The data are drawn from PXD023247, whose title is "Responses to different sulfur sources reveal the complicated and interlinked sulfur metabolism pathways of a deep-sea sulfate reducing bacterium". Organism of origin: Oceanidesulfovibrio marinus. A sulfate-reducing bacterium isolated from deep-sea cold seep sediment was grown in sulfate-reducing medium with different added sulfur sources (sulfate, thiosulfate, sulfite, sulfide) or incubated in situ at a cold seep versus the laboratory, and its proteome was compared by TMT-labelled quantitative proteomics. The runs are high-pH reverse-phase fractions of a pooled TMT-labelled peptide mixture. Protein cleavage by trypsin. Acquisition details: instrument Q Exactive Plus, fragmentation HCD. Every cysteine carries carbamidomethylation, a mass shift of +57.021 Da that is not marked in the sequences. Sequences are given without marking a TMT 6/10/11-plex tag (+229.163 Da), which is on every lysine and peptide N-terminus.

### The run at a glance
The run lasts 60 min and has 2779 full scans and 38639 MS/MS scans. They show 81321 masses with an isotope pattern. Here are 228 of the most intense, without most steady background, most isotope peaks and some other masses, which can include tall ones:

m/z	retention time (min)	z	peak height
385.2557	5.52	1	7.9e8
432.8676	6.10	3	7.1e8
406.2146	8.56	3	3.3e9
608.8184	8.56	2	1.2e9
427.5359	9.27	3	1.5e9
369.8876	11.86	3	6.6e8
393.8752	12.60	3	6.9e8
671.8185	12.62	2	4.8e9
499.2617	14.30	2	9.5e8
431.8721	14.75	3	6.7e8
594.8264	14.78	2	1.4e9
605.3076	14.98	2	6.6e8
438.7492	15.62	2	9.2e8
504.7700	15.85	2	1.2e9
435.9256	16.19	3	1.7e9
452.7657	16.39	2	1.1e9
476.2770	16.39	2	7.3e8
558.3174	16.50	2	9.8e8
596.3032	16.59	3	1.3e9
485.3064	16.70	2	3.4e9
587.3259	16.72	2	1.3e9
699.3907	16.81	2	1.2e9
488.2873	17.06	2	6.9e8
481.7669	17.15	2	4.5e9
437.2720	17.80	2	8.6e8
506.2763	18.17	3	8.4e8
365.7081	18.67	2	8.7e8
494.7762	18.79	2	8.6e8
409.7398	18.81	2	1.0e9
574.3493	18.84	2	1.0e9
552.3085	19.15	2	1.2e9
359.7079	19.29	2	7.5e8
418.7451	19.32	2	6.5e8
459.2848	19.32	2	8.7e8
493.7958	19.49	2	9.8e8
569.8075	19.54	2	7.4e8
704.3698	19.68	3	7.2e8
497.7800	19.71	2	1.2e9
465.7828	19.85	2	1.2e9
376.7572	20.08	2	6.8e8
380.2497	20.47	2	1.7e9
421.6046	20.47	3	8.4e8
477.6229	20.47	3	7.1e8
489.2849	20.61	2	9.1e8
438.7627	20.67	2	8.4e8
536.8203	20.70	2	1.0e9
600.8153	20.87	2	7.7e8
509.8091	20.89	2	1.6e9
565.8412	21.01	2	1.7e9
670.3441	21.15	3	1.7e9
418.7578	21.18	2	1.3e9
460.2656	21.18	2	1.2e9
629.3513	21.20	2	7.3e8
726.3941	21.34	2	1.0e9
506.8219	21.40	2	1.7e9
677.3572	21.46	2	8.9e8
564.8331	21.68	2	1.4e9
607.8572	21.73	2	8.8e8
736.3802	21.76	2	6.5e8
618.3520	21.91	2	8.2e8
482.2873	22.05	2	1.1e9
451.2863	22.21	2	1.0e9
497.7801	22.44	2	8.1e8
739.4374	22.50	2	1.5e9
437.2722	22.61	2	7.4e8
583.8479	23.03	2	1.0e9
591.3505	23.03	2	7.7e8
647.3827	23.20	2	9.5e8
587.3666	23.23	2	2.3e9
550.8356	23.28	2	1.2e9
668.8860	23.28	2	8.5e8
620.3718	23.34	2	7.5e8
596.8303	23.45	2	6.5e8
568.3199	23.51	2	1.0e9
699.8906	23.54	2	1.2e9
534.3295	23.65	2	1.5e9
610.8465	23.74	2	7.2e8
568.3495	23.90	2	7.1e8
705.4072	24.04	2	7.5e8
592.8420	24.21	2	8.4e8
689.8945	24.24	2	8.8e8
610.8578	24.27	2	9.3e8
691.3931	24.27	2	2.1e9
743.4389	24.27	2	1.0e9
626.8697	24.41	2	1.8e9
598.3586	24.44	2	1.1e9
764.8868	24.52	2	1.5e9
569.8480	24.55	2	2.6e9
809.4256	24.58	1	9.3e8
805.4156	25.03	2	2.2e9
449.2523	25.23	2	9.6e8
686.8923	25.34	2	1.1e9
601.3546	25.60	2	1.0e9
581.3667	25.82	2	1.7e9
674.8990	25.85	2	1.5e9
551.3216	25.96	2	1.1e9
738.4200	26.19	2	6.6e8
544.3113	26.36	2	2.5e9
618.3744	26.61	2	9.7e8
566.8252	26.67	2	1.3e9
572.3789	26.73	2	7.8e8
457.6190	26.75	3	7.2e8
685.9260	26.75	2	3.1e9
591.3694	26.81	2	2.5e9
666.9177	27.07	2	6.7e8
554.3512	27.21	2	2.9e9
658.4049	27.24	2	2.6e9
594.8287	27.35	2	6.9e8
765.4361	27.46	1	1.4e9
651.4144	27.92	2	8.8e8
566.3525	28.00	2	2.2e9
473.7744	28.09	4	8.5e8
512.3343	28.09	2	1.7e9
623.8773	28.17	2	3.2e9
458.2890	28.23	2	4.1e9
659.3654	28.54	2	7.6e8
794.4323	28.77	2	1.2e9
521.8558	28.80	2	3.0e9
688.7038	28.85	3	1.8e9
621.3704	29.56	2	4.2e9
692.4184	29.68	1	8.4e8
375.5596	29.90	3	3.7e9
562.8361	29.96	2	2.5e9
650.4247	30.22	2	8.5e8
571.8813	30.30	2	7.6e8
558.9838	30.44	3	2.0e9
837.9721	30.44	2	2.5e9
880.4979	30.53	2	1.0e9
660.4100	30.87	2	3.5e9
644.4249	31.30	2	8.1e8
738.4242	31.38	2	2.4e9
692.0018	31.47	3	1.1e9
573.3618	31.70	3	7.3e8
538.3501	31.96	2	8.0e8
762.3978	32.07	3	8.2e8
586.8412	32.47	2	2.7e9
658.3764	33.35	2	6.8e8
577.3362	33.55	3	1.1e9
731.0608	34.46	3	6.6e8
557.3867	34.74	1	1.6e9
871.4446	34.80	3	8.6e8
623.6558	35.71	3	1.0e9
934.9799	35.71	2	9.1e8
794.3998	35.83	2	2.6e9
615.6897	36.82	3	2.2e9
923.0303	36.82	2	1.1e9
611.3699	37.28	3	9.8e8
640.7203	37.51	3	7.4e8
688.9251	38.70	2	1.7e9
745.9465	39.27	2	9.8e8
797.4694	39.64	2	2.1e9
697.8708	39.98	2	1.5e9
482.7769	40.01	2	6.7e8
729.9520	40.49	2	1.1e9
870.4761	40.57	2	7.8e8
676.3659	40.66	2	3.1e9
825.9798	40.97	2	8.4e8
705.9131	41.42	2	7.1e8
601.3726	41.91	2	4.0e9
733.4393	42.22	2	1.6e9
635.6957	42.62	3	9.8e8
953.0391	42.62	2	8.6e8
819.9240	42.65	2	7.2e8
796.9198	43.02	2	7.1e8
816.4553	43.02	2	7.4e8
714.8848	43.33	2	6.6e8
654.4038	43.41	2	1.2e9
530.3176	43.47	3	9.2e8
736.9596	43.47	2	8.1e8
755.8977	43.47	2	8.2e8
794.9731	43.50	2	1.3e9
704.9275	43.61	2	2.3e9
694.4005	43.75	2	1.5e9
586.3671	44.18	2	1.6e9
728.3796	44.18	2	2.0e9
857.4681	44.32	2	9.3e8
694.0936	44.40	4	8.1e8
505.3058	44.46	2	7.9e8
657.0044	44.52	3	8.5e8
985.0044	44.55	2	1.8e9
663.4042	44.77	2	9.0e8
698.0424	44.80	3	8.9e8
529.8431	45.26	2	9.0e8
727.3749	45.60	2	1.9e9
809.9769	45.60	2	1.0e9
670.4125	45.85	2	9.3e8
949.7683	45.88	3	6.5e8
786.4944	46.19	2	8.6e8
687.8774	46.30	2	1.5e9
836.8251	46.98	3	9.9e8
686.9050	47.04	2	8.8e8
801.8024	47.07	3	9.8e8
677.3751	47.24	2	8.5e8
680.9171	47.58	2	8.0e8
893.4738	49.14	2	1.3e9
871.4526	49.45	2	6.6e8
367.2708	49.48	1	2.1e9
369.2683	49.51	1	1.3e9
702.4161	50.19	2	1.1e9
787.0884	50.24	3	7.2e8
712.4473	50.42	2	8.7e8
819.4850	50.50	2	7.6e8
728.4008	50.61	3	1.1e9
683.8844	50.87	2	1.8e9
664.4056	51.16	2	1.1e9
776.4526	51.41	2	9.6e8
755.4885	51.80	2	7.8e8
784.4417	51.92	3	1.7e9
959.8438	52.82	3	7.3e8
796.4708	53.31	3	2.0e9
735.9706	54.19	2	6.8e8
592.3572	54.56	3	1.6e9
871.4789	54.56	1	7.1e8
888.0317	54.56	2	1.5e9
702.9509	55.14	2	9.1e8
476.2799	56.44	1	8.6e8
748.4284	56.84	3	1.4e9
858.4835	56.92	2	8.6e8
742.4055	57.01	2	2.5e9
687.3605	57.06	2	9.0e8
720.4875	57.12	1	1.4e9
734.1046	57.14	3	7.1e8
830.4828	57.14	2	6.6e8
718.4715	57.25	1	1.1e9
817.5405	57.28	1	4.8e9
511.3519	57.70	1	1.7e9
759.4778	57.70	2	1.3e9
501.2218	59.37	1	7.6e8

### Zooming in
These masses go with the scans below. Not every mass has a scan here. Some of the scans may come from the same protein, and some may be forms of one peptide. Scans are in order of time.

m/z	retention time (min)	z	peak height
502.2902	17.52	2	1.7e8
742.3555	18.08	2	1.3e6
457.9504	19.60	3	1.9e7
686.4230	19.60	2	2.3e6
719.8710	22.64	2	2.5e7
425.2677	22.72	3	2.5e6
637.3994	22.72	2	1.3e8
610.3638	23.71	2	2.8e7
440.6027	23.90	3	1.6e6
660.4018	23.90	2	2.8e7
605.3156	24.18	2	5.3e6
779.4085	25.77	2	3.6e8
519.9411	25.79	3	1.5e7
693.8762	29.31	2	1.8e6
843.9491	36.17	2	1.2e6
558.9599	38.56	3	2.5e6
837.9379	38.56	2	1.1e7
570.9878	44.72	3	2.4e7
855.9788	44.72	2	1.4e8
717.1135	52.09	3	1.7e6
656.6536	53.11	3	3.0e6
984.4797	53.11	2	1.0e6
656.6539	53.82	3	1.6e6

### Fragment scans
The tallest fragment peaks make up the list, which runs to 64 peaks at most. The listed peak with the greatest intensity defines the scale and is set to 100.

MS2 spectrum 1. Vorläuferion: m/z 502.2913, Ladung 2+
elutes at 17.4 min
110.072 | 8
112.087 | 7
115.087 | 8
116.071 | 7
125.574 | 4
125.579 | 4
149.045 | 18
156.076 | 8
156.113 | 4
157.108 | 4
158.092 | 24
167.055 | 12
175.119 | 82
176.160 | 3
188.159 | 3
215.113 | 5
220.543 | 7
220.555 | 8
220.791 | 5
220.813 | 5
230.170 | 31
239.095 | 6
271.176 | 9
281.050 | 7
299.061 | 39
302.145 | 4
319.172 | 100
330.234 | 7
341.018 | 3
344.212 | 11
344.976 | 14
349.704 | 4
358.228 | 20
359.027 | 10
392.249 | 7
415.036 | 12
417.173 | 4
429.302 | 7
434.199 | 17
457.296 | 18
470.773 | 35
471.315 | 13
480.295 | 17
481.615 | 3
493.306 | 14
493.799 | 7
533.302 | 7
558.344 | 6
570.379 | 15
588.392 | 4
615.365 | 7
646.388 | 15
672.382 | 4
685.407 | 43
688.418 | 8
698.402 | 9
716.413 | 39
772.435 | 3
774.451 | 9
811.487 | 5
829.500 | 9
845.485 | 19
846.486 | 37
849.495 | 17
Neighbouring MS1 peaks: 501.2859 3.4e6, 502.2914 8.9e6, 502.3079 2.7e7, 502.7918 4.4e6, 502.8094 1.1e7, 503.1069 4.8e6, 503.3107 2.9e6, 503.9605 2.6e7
Peptide candidates: not identified

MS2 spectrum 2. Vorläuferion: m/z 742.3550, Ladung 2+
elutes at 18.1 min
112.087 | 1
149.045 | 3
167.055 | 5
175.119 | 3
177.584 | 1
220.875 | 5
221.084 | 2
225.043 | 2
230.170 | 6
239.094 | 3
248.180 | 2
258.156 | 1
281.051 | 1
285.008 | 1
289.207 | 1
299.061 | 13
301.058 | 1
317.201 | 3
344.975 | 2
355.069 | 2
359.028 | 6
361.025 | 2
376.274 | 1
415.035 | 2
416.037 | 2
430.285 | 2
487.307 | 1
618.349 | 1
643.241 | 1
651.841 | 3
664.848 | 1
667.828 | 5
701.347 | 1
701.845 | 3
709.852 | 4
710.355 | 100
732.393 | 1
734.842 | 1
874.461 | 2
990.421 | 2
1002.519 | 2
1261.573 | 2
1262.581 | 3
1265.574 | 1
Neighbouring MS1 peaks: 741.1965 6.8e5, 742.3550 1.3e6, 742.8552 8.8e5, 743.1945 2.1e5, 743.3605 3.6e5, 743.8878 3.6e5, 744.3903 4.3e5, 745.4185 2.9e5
Peptide candidates:
1. SLGMNAAQCM[Oxidation]R - 90%
Protein: Putative glutamine transport system permease protein GlnP (DQK91_19225, A0A6P1ZBD2)
Fragment ions: {"175.119": "y1", "317.201": "b1", "430.285": "b2", "487.307": "b3", "618.349": "b4", "732.393": "b5", "874.461": "b7", "1002.519": "b8", "258.156": "y2-CH4SO", "990.421": "y9-CH4SO", "289.207": "a1", "710.355": "p-CH4SO 2+", "112.087": "immonium R-NH3", "230.170": "tag ion"}

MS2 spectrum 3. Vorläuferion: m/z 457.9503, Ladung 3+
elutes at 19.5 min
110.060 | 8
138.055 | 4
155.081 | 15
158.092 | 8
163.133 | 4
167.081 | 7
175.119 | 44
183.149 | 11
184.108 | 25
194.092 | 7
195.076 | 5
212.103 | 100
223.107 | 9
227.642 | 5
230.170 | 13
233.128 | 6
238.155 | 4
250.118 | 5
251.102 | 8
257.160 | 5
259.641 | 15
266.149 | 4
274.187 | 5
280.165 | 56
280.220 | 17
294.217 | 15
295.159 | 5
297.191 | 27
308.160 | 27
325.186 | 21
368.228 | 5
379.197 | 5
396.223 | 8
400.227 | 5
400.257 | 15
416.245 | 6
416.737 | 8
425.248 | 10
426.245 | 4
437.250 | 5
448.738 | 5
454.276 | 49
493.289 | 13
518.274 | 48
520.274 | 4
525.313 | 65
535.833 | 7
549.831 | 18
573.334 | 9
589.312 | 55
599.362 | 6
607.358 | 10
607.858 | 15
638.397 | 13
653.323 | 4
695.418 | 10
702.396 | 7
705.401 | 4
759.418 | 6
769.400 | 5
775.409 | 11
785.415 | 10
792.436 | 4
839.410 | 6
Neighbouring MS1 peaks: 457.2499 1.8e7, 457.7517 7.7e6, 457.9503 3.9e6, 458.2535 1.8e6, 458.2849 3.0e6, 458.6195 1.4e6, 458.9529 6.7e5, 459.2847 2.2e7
Peptide candidates:
1. KPDDALVR - 99%
Protein: 3'(2'),5'-bisphosphate nucleotidase CysQ (cysQ, A0ABX6NF94)
Fragment ions: {"175.119": "y1", "274.187": "y2", "573.334": "y5", "785.415": "y7", "294.217": "b1 2+", "400.257": "b3 2+", "493.289": "b5 2+", "549.831": "b6 2+", "599.362": "b7 2+", "158.092": "y1-NH3", "257.160": "y2-NH3", "230.170": "tag ion"}

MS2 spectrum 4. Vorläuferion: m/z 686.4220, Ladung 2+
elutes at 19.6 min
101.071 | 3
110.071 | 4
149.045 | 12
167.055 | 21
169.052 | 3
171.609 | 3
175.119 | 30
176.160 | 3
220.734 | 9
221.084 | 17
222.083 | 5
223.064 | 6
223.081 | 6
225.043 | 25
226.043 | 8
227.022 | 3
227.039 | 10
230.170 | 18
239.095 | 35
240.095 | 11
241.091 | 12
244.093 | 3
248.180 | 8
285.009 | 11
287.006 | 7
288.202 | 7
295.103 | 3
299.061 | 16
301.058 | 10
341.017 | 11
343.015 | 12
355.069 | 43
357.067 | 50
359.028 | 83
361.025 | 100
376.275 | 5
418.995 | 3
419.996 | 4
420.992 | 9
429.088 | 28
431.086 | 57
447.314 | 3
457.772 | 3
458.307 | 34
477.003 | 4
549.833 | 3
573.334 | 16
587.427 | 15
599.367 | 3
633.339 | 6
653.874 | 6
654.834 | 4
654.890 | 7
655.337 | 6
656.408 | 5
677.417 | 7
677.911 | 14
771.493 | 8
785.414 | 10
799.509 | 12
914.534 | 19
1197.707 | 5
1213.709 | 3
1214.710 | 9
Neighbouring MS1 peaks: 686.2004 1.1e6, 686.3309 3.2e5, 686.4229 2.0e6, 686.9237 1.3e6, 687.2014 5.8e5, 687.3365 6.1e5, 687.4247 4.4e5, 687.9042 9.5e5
The same neutral mass as scan 3, at another charge and at about the same time. Shared peaks include that scan's b6 2+, b7 2+, y1, y5 and y7.
Peptide candidates:
1. KPDDALVR - 95%
Protein: 3'(2'),5'-bisphosphate nucleotidase CysQ (cysQ, A0ABX6NF94)
Fragment ions: {"175.119": "y1", "458.307": "y4", "573.334": "y5", "785.414": "y7", "587.427": "b1", "799.509": "b3", "914.534": "b4", "457.772": "b4 2+", "549.833": "b6 2+", "599.367": "b7 2+", "677.417": "p-H2O 2+", "677.911": "p-NH3 2+", "230.170": "tag ion"}

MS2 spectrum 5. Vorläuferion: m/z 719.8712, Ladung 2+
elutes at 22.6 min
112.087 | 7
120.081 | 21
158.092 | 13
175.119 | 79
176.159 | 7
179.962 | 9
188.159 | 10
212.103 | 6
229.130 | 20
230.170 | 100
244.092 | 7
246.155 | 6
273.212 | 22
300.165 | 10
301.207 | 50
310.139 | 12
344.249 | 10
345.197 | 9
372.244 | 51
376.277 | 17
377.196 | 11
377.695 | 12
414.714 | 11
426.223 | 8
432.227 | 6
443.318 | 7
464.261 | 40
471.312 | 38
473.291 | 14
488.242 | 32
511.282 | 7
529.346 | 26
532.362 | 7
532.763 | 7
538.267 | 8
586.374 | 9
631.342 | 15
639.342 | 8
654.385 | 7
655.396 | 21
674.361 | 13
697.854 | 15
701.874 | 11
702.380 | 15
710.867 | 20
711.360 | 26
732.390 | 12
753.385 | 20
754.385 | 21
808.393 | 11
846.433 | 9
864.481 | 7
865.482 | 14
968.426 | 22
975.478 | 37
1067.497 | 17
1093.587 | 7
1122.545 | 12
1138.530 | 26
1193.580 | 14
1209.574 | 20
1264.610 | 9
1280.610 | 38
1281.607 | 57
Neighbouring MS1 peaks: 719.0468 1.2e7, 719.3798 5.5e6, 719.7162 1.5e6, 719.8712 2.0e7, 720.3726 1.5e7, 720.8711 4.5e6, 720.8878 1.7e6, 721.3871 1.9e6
Peptide candidates:
1. AAVCTNEFAAR - 99%
Protein: Ribose 5-phosphate isomerase B (rpiB, A0A6P1ZMN2)
Fragment ions: {"175.119": "y1", "246.155": "y2", "464.261": "y4", "808.393": "y7", "968.426": "y8", "1067.497": "y9", "1138.530": "y10", "301.207": "b1", "372.244": "b2", "471.312": "b3", "631.342": "b4", "732.390": "b5", "846.433": "b6", "975.478": "b7", "1122.545": "b8", "1193.580": "b9", "1264.610": "b10", "158.092": "y1-NH3", "229.130": "y2-NH3", "300.165": "y3-NH3", "273.212": "a1", "344.249": "a2", "443.318": "a3", "710.867": "p-H2O 2+", "711.360": "p-NH3 2+", "244.092": "int(NE)", "112.087": "immonium R-NH3", "120.081": "immonium F", "230.170": "tag ion"}
Apparently also in the isolation window: GSHQNPPDLNPNNYK (3+, m/z 718.38): y1 376.277, b3 511.282, b4 639.342, b5 753.385, y5 864.481

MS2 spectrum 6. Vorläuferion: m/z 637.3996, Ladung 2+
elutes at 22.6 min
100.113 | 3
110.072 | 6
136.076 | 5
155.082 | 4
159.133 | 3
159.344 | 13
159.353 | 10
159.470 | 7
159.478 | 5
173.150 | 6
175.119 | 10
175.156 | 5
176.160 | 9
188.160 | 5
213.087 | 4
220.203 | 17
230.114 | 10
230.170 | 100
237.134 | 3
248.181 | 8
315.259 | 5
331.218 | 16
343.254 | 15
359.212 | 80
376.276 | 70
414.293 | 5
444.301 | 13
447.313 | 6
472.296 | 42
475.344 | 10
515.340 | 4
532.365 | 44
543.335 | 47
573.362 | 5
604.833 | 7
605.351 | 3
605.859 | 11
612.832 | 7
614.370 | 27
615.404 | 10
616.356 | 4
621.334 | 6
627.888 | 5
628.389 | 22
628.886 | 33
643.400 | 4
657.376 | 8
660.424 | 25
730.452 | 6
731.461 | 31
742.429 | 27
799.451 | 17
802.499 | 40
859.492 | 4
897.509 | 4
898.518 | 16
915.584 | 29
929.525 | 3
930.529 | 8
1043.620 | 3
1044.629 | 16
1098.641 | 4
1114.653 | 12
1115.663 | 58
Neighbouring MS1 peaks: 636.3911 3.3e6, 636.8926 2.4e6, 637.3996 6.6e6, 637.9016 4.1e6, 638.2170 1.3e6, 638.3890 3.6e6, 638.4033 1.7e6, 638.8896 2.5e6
Peptide candidates:
1. EIAAQGVK - 99%
Protein: Imidazole glycerol phosphate synthase subunit HisF (hisF, A0ABX6NIH8)
Fragment ions: {"376.276": "y1", "475.344": "y2", "532.365": "y3", "660.424": "y4", "731.461": "y5", "802.499": "y6", "915.584": "y7", "359.212": "b1", "472.296": "b2", "543.335": "b3", "614.370": "b4", "742.429": "b5", "799.451": "b6", "898.518": "b7", "643.400": "y4-NH3", "331.218": "a1", "444.301": "a2", "515.340": "a3", "628.389": "p-H2O 2+", "628.886": "p-NH3 2+", "230.170": "tag ion"}

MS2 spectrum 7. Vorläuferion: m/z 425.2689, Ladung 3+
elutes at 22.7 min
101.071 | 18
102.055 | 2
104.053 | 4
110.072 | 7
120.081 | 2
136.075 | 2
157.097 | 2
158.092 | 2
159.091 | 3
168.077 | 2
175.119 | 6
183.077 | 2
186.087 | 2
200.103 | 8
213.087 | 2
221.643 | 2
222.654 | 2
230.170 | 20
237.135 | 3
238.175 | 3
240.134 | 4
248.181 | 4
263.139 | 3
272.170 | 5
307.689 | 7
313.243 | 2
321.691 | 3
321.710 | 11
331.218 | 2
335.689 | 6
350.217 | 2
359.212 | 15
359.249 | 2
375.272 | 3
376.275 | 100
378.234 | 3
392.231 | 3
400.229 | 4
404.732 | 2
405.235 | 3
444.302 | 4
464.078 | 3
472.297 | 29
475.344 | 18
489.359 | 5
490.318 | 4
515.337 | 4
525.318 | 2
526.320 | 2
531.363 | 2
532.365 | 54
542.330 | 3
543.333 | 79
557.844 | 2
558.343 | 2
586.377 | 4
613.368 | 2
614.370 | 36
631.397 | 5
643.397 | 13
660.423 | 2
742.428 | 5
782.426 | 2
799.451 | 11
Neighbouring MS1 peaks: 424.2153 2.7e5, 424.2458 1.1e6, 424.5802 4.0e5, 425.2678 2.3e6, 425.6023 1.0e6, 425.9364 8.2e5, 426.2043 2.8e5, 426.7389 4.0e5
The same neutral mass as scan 6, in a different charge state and at about the same time. Recurring here: that scan's b3, b4, b5, b6, y1, y2, y3 and y4.
Peptide candidates:
1. EIAAQGVK - 99%
Protein: Imidazole glycerol phosphate synthase subunit HisF (hisF, A0ABX6NIH8)
Fragment ions: {"376.275": "y1", "475.344": "y2", "238.175": "y2 2+", "532.365": "y3", "660.423": "y4", "359.212": "b1", "472.297": "b2", "543.333": "b3", "614.370": "b4", "742.428": "b5", "799.451": "b6", "359.249": "y1-NH3", "643.397": "y4-NH3", "525.318": "b3-H2O", "782.426": "b6-NH3", "331.218": "a1", "444.302": "a2", "515.337": "a3", "586.377": "a4", "157.097": "int(GV)", "158.092": "int(QG-CO)", "186.087": "int(QG)", "200.103": "int(AQ)", "101.071": "immonium Q", "102.055": "immonium E", "230.170": "tag ion"}

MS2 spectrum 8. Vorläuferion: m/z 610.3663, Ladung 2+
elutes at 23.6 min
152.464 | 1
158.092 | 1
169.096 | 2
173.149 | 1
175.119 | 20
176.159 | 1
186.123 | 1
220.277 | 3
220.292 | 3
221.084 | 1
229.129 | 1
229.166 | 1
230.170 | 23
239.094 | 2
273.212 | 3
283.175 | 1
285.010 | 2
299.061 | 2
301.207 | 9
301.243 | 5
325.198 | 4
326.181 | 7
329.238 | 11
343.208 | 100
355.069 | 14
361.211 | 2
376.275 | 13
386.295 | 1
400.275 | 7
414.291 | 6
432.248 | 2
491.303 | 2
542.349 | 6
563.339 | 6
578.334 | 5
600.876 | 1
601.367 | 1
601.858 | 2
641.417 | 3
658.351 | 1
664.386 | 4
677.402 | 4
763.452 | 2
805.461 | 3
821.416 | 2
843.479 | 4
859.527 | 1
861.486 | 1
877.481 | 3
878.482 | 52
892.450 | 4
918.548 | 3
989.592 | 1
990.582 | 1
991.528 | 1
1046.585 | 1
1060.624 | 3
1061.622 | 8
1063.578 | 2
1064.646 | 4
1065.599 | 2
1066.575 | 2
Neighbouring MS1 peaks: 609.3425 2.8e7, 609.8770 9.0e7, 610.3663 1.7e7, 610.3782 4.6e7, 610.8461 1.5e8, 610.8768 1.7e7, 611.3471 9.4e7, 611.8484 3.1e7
Peptide candidates:
1. MALGQNK - 70%
2. other - 30%
Protein: Cytochrome d ubiquinol oxidase subunit II (cydB, A0ABX6NI49), if the peptide is right
Fragment ions: {"376.275": "y1", "859.527": "y6", "361.211": "b1", "432.248": "b2", "601.367": "p-H2O 2+", "601.858": "p-NH3 2+", "230.170": "tag ion"}
Apparently also in the isolation window: ALQVSDK (2+, m/z 609.88): b2 414.291, y2 491.303, b3 542.349, y3 578.334, b4 641.417, y4 677.402, y5 805.461, b6 843.479, y6 918.548

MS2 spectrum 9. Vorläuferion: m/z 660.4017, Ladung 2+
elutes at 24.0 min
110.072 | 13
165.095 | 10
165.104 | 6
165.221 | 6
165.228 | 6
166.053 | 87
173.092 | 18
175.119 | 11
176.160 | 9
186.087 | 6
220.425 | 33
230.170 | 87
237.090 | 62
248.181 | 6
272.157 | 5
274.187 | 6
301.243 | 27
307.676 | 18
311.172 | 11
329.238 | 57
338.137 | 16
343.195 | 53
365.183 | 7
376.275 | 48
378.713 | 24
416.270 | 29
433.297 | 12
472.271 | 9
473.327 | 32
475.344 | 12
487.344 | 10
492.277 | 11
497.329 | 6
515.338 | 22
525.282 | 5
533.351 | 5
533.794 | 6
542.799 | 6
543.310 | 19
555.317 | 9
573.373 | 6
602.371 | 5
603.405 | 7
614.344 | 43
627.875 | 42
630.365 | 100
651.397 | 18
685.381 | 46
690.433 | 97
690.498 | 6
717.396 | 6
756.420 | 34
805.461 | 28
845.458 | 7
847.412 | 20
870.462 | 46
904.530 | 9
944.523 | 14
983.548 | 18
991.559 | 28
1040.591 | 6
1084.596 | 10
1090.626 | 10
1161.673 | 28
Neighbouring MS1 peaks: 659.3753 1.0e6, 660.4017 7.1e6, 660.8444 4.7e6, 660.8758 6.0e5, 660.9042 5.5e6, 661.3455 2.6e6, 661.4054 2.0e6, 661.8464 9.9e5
Peptide candidates:
1. VSVN[Deamidated]SGAVK - 99%
Protein: Imidazole glycerol phosphate synthase subunit HisF (hisF, A0ABX6NIH8)
Fragment ions: {"376.275": "y1", "475.344": "y2", "603.405": "y4", "690.433": "y5", "805.461": "y6", "904.530": "y7", "991.559": "y8", "329.238": "b1", "416.270": "b2", "515.338": "b3", "630.365": "b4", "717.396": "b5", "845.458": "b7", "944.523": "b8", "497.329": "b3-H2O", "301.243": "a1", "487.344": "a3", "602.371": "a4", "651.397": "p-H2O 2+", "230.170": "tag ion"}

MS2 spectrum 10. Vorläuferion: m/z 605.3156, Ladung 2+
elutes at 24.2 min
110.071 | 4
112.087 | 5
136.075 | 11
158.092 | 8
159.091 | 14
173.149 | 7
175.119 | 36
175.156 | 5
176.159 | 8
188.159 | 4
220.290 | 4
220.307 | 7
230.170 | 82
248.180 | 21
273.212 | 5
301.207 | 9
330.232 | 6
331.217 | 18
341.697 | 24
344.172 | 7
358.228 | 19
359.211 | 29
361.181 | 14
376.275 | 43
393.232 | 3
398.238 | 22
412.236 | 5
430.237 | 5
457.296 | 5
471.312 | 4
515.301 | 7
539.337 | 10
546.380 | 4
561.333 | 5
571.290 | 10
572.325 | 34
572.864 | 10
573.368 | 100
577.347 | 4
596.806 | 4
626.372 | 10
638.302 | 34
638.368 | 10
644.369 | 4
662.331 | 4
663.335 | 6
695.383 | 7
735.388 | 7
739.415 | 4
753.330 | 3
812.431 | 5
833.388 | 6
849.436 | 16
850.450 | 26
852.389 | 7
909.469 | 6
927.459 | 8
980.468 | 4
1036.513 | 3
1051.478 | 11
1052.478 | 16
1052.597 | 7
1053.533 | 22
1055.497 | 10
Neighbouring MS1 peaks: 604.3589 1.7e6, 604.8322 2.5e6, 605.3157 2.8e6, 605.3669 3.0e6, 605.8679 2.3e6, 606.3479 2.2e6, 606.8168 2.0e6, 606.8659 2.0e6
Peptide candidates:
1. QVDYNWR - 99%
Protein: Putative glutamine transport system permease protein GlnP (DQK91_19225, A0A6P1ZBD2)
Fragment ions: {"175.119": "y1", "638.302": "y4", "753.330": "y5", "358.228": "b1", "457.296": "b2", "572.325": "b3", "735.388": "b4", "849.436": "b5", "158.092": "y1-NH3", "344.172": "y2-NH3", "330.232": "a1", "596.806": "p-NH3 2+", "112.087": "immonium R-NH3", "136.075": "immonium Y", "159.091": "immonium W", "230.170": "tag ion"}

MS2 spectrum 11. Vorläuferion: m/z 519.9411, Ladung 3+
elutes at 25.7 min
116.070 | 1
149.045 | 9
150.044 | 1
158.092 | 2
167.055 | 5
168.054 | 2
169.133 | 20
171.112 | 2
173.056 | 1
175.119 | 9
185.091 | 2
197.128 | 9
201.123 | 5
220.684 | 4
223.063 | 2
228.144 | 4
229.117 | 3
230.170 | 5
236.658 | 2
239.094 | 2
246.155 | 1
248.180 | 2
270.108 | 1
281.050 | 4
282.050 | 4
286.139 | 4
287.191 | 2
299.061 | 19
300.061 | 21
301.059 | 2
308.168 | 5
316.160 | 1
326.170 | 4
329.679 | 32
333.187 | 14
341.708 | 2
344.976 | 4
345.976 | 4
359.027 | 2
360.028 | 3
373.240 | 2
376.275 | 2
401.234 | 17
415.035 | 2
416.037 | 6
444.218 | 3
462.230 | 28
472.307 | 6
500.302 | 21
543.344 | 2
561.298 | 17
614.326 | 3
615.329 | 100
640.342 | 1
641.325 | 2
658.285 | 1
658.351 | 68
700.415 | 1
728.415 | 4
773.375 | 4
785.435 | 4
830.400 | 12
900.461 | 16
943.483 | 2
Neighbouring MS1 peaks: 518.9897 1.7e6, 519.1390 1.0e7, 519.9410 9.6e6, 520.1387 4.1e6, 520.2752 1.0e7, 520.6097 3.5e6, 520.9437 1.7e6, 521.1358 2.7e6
Peptide candidates:
1. GNVDIGDPVESAR - 99%
Protein: Imidazole glycerol phosphate synthase subunit HisF (hisF, A0ABX6NIH8)
Fragment ions: {"175.119": "y1", "246.155": "y2", "333.187": "y3", "462.230": "y4", "561.298": "y5", "658.351": "y6", "329.679": "y6 2+", "773.375": "y7", "830.400": "y8", "943.483": "y9", "287.191": "b1", "401.234": "b2", "500.302": "b3", "615.329": "b4", "728.415": "b5", "785.435": "b6", "900.461": "b7", "158.092": "y1-NH3", "228.144": "y2-H2O", "316.160": "y3-NH3", "444.218": "y4-H2O", "640.342": "y6-H2O", "641.325": "y6-NH3", "373.240": "a2", "472.307": "a3", "700.415": "a5", "169.133": "int(PV-CO)", "171.112": "int(IG)", "173.056": "int(GD)", "197.128": "int(PV)", "201.123": "int(DI-CO)", "229.117": "int(DI)", "270.108": "int(GDP)", "286.139": "int(DIG)", "326.170": "int(PVE)", "230.170": "tag ion"}

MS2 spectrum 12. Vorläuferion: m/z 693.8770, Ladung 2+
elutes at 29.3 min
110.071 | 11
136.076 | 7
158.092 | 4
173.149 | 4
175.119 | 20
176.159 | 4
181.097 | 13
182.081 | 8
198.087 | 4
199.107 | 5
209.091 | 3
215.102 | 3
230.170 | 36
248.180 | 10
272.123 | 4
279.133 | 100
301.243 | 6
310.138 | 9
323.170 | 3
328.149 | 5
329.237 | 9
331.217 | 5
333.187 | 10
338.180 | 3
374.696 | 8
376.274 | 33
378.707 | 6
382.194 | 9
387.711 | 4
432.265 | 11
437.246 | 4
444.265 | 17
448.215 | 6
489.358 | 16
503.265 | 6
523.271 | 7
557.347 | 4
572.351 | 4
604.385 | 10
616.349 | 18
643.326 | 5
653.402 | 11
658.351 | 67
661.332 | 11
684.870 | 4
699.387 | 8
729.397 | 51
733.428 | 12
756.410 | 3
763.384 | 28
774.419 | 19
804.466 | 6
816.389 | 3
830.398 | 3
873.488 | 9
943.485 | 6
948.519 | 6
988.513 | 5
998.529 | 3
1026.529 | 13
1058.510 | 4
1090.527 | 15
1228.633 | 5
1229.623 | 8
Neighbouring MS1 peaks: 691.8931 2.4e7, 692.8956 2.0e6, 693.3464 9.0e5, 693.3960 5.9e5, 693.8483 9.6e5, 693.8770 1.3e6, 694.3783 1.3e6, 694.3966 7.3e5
Against scan 11, this peptide measures about 171.06 Da lighter. Recurring here: that scan's y1, y3, y6, y8 and y9. Shifted by that mass: scan 11's b3 to 329.237 (b1 here), b4 to 444.265 (b2 here), b5 to 557.347 (b3 here), b7 to 729.397 (b5 here).
Peptide candidates:
1. VDIGDPVESAR - 99%
Protein: Imidazole glycerol phosphate synthase subunit HisF (hisF, A0ABX6NIH8)
Fragment ions: {"175.119": "y1", "333.187": "y3", "658.351": "y6", "830.398": "y8", "943.485": "y9", "1058.510": "y10", "329.237": "b1", "444.265": "b2", "557.347": "b3", "729.397": "b5", "158.092": "y1-NH3", "301.243": "a1", "684.870": "p-H2O 2+", "230.170": "tag ion"}

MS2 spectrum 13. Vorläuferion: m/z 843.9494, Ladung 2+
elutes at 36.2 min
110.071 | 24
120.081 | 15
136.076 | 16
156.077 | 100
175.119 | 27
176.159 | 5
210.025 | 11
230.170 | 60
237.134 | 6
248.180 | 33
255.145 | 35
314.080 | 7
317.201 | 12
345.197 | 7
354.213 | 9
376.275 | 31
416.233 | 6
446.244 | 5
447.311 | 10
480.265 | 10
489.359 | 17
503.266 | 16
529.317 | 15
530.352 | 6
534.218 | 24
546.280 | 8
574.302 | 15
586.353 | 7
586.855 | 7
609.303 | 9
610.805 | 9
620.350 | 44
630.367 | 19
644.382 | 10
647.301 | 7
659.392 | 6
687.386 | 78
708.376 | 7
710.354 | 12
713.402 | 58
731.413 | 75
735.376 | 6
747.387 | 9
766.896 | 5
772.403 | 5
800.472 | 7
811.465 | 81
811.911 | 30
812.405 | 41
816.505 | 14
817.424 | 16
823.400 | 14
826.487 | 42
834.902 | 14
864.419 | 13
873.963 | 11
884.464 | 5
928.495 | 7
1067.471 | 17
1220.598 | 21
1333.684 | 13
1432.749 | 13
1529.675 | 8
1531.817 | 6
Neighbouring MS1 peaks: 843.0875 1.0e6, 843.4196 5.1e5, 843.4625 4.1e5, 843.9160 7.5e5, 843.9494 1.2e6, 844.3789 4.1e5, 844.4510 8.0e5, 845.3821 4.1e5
Peptide candidates:
1. SEQIPSGYEIVVH - 99%
Protein: Imidazole glycerol phosphate synthase subunit HisF (hisF, A0ABX6NIH8)
Fragment ions: {"156.077": "y1", "255.145": "y2", "354.213": "y3", "317.201": "b1", "446.244": "b2", "574.302": "b3", "687.386": "b4", "928.495": "b7", "1220.598": "b9", "1333.684": "b10", "1432.749": "b11", "1531.817": "b12", "237.134": "y2-H2O", "659.392": "a4", "534.218": "int(PSGYE)", "647.301": "int(PSGYEI)", "110.071": "immonium H", "136.076": "immonium Y", "230.170": "tag ion"}

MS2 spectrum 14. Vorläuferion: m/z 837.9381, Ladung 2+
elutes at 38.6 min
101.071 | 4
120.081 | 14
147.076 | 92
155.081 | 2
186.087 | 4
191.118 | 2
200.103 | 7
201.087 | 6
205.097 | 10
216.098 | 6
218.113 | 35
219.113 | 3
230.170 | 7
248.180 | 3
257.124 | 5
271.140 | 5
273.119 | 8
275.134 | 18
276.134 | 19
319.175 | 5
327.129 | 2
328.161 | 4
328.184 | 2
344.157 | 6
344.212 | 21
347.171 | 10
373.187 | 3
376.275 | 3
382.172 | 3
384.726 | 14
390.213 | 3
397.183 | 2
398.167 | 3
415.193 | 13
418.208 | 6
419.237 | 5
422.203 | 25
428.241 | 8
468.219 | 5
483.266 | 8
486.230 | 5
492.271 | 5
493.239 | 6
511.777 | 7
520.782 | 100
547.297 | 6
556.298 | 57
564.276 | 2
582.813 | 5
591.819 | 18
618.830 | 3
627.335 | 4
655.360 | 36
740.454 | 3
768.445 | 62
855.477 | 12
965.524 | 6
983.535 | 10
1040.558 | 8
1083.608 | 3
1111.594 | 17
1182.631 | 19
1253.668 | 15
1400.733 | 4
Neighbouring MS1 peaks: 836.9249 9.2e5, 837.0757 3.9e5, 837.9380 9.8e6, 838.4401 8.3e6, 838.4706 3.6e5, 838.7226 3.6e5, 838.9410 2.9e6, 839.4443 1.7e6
Peptide candidates:
1. NPDVISQGAAAFGAQ - 99%
Protein: Imidazole glycerol phosphate synthase subunit HisF (hisF, A0ABX6NIH8)
Fragment ions: {"147.076": "y1", "218.113": "y2", "275.134": "y3", "422.203": "y4", "493.239": "y5", "564.276": "y6", "344.212": "b1", "556.298": "b3", "655.360": "b4", "768.445": "b5", "855.477": "b6", "983.535": "b7", "1040.558": "b8", "1111.594": "b9", "1182.631": "b10", "1253.668": "b11", "1400.733": "b12", "200.103": "y2-H2O", "201.087": "y2-NH3", "257.124": "y3-H2O", "965.524": "b7-H2O", "740.454": "a5", "186.087": "int(QG)", "191.118": "int(AF-CO)", "205.097": "int(FG)", "216.098": "int(SQ)", "219.113": "int(AF)", "271.140": "int(GAAA)", "273.119": "int(SQG)", "276.134": "int(AFG)", "328.161": "int(QGAA)", "328.184": "int(DVI)", "344.157": "int(SQGA)", "347.171": "int(AAFG)", "101.071": "immonium Q", "120.081": "immonium F", "230.170": "tag ion"}

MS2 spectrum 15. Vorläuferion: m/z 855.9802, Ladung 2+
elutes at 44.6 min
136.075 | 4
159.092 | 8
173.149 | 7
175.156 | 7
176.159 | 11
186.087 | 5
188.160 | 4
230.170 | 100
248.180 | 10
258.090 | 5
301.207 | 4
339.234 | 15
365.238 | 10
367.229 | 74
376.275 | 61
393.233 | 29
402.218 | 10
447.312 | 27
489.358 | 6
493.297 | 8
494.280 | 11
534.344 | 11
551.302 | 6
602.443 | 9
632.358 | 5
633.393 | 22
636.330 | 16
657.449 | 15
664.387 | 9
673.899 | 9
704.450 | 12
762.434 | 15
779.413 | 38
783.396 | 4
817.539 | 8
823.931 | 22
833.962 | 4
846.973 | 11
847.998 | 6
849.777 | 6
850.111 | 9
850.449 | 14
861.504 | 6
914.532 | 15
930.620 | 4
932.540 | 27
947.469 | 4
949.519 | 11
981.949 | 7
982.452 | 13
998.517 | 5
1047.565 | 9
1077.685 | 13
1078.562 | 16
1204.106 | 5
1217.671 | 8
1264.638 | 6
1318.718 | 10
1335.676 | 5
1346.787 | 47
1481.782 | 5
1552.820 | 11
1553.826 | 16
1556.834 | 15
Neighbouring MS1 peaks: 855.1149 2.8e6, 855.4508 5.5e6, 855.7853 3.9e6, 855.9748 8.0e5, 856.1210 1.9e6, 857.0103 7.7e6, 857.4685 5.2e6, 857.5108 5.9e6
Peptide candidates:
1. YTGLDAVEWAK - 99%
Protein: Imidazole glycerol phosphate synthase subunit HisF (hisF, A0ABX6NIH8)
Fragment ions: {"376.275": "y1", "447.312": "y2", "633.393": "y3", "762.434": "y4", "861.504": "y5", "932.540": "y6", "1047.565": "y7", "1217.671": "y9", "1318.718": "y10", "393.233": "b1", "494.280": "b2", "551.302": "b3", "664.387": "b4", "779.413": "b5", "850.449": "b6", "949.519": "b7", "1078.562": "b8", "1264.638": "b9", "1335.676": "b10", "914.532": "y6-H2O", "365.238": "a1", "846.973": "p-H2O 2+", "136.075": "immonium Y", "159.092": "immonium W", "230.170": "tag ion"}

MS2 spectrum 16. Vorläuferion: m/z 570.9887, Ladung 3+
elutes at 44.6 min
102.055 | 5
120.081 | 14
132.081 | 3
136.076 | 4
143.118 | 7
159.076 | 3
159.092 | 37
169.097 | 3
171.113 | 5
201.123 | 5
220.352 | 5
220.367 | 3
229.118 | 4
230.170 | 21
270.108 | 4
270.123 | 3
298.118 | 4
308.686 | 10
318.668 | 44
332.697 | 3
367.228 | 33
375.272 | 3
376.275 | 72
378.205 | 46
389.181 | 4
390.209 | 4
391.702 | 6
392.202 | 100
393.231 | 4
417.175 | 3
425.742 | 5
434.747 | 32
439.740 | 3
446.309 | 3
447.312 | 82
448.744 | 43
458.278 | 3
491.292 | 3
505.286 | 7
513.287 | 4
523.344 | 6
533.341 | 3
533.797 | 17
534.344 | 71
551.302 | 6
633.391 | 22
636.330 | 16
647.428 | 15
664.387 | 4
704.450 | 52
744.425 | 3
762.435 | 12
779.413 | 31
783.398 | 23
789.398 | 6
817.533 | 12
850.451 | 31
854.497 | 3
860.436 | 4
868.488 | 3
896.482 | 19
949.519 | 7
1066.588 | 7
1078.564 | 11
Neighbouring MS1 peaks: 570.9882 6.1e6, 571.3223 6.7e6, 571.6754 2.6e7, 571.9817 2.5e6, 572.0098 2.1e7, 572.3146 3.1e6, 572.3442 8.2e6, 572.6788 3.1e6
The same neutral mass as scan 15, at another charge and at about the same time. Shared peaks include that scan's b5, b6, b7, b8, y1, y2, y3 and y4.
Peptide candidates:
1. YTGLDAVEWAK - 99%
Protein: Imidazole glycerol phosphate synthase subunit HisF (hisF, A0ABX6NIH8)
Fragment ions: {"376.275": "y1", "447.312": "y2", "633.391": "y3", "762.435": "y4", "393.231": "b1", "551.302": "b3", "664.387": "b4", "779.413": "b5", "850.451": "b6", "949.519": "b7", "1078.564": "b8", "308.686": "y3-NH3 2+", "744.425": "y4-H2O", "102.055": "immonium E", "136.076": "immonium Y", "159.092": "immonium W", "230.170": "tag ion"}
Apparently also in the isolation window: HPGDFLLGLSAK (3+, m/z 571.68): y3 534.344, b4 636.330, y4 647.428, y5 704.450, b5 783.398, y6 817.533, b6 896.482, b8 1066.588

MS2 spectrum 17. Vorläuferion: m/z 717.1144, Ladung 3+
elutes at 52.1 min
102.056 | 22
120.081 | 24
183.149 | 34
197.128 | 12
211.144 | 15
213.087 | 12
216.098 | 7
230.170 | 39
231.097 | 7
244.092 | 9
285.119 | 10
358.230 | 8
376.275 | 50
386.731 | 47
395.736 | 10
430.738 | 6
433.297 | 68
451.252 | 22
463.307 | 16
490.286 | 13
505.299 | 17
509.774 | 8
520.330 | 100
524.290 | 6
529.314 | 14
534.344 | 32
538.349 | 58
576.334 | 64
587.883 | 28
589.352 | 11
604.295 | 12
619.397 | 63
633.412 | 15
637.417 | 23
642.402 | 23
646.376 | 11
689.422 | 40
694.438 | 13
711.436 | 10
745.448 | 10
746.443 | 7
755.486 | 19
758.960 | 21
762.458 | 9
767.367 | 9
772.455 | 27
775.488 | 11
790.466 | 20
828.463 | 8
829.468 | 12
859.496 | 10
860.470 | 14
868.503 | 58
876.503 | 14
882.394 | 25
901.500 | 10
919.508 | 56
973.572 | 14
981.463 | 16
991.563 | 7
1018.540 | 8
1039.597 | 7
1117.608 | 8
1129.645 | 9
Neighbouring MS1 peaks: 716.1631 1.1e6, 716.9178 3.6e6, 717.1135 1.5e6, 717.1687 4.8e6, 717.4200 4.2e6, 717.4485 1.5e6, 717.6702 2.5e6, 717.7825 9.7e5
Peptide candidates:
1. KIFLDVVNEVASK - 99%
Protein: Imidazole glycerol phosphate synthase subunit HisF (hisF, A0ABX6NIH8)
Fragment ions: {"376.275": "y1", "463.307": "y2", "534.344": "y3", "633.412": "y4", "762.458": "y5", "876.503": "y6", "538.349": "b5 2+", "587.883": "b6 2+", "637.417": "b7 2+", "694.438": "b8 2+", "758.960": "b9 2+", "711.436": "p-NH3 3+", "102.056": "immonium E", "120.081": "immonium F", "230.170": "tag ion"}

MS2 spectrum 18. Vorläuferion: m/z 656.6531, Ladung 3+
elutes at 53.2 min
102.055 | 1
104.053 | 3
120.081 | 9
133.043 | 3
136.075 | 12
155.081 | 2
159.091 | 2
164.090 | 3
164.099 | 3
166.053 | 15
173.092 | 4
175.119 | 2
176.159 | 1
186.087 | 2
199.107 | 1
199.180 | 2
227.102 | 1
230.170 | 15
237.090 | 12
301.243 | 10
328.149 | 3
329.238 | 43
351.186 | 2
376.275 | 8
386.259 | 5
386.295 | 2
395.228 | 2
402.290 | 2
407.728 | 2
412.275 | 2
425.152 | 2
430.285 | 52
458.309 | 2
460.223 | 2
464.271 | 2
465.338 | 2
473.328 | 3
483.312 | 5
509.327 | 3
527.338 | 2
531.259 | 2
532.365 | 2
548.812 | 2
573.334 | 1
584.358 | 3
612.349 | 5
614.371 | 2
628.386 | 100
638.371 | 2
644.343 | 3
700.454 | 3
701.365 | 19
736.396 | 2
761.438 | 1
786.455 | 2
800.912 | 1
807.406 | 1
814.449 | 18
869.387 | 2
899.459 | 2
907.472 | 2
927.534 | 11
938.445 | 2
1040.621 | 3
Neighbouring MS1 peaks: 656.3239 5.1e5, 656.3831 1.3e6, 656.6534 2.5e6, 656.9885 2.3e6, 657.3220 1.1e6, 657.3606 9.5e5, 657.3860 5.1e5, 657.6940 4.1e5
Peptide candidates:
1. DDALGILICGTGQGMAM[Oxidation] - 99%
Protein: Ribose 5-phosphate isomerase B (rpiB, A0A6P1ZMN2)
Fragment ions: {"166.053": "y1", "237.090": "y2", "425.152": "y4", "460.223": "b2", "531.259": "b3", "644.343": "b4", "701.365": "b5", "814.449": "b6", "927.534": "b7", "1040.621": "b8", "102.055": "y1-CH4SO", "173.092": "y2-CH4SO", "786.455": "a6", "104.053": "immonium M", "133.043": "immonium C(cam)", "230.170": "tag ion"}

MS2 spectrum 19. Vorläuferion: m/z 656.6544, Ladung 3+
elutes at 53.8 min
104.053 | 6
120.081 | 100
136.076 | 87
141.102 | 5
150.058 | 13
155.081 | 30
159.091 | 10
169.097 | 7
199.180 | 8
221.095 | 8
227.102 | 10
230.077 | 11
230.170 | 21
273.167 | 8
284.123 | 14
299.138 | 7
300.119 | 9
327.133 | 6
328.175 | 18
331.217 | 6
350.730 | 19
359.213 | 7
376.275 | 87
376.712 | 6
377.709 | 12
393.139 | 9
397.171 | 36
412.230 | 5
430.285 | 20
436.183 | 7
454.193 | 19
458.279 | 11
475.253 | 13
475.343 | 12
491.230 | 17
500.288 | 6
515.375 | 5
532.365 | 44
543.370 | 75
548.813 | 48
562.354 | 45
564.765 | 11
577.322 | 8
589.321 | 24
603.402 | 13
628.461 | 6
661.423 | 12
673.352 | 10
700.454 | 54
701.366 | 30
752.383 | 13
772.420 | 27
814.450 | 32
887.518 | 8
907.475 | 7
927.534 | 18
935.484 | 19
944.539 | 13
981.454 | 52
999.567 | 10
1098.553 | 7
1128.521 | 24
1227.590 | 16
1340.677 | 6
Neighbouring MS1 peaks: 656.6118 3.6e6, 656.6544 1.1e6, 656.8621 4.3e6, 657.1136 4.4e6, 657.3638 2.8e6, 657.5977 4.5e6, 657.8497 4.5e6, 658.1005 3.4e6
The same precursor as scan 18. A modification may sit on another residue here, which would move the fragments between the two sites. Shared peaks include scan 18's b5, b6 and b7.
Peptide candidates:
1. DDALGILICGTGQGM[Oxidation]AM - 60%
2. other - 40%
Protein: Ribose 5-phosphate isomerase B (rpiB, A0A6P1ZMN2), if the peptide is right
Fragment ions: {"150.058": "y1", "221.095": "y2", "701.366": "b5", "814.450": "b6", "927.534": "b7", "104.053": "immonium M", "230.170": "tag ion"}

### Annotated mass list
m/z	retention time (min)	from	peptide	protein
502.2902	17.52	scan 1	no label	-
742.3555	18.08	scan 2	SLGMNAAQCM[Oxidation]R	Putative glutamine transport system permease protein GlnP (A0A6P1ZBD2)
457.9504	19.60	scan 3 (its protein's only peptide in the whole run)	KPDDALVR	cysQ (rests on one peptide)
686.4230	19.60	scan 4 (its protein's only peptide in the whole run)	KPDDALVR	cysQ (rests on one peptide)
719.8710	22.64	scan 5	AAVCTNEFAAR	rpiB
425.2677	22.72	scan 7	EIAAQGVK	hisF
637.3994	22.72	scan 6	EIAAQGVK	hisF
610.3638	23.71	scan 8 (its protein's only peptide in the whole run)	MALGQNK (uncertain)	cydB, if the peptide is right (rests on one peptide)
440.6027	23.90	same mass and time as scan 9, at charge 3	VSVN[Deamidated]SGAVK	hisF
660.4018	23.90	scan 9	VSVN[Deamidated]SGAVK	hisF
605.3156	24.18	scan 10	QVDYNWR	Putative glutamine transport system permease protein GlnP (A0A6P1ZBD2)
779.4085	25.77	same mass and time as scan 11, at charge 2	GNVDIGDPVESAR	hisF
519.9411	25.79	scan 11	GNVDIGDPVESAR	hisF
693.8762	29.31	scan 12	VDIGDPVESAR	hisF
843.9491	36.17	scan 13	SEQIPSGYEIVVH	hisF
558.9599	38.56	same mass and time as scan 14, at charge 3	NPDVISQGAAAFGAQ	hisF
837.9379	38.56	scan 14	NPDVISQGAAAFGAQ	hisF
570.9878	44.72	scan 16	YTGLDAVEWAK	hisF
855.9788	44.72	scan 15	YTGLDAVEWAK	hisF
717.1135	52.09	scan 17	KIFLDVVNEVASK	hisF
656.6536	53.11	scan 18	DDALGILICGTGQGMAM[Oxidation]	rpiB
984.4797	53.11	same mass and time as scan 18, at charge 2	DDALGILICGTGQGMAM[Oxidation]	rpiB
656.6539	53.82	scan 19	DDALGILICGTGQGM[Oxidation]AM (uncertain)	rpiB, if the peptide is right

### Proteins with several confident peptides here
- Scans 2 and 10: 2 peptides of Putative glutamine transport system permease protein GlnP (DQK91_19225, A0A6P1ZBD2). These scans cover residues 40-46 and 244-254 of its 336 residues.
- Scans 5 and 18: 2 peptides of Ribose 5-phosphate isomerase B (rpiB, A0A6P1ZMN2). These scans cover residues 64-80 and 90-100 of its 155 residues. Scan 19 may belong here too.
- Scans 6, 7, 9, 11, 12, 13, 14, 15, 16 and 17: 8 peptides of Imidazole glycerol phosphate synthase subunit HisF (hisF, A0ABX6NIH8). These scans cover residues 25-37, 60-72, 100-123, 137-149, 154-164 and 247-254 of its 259 residues.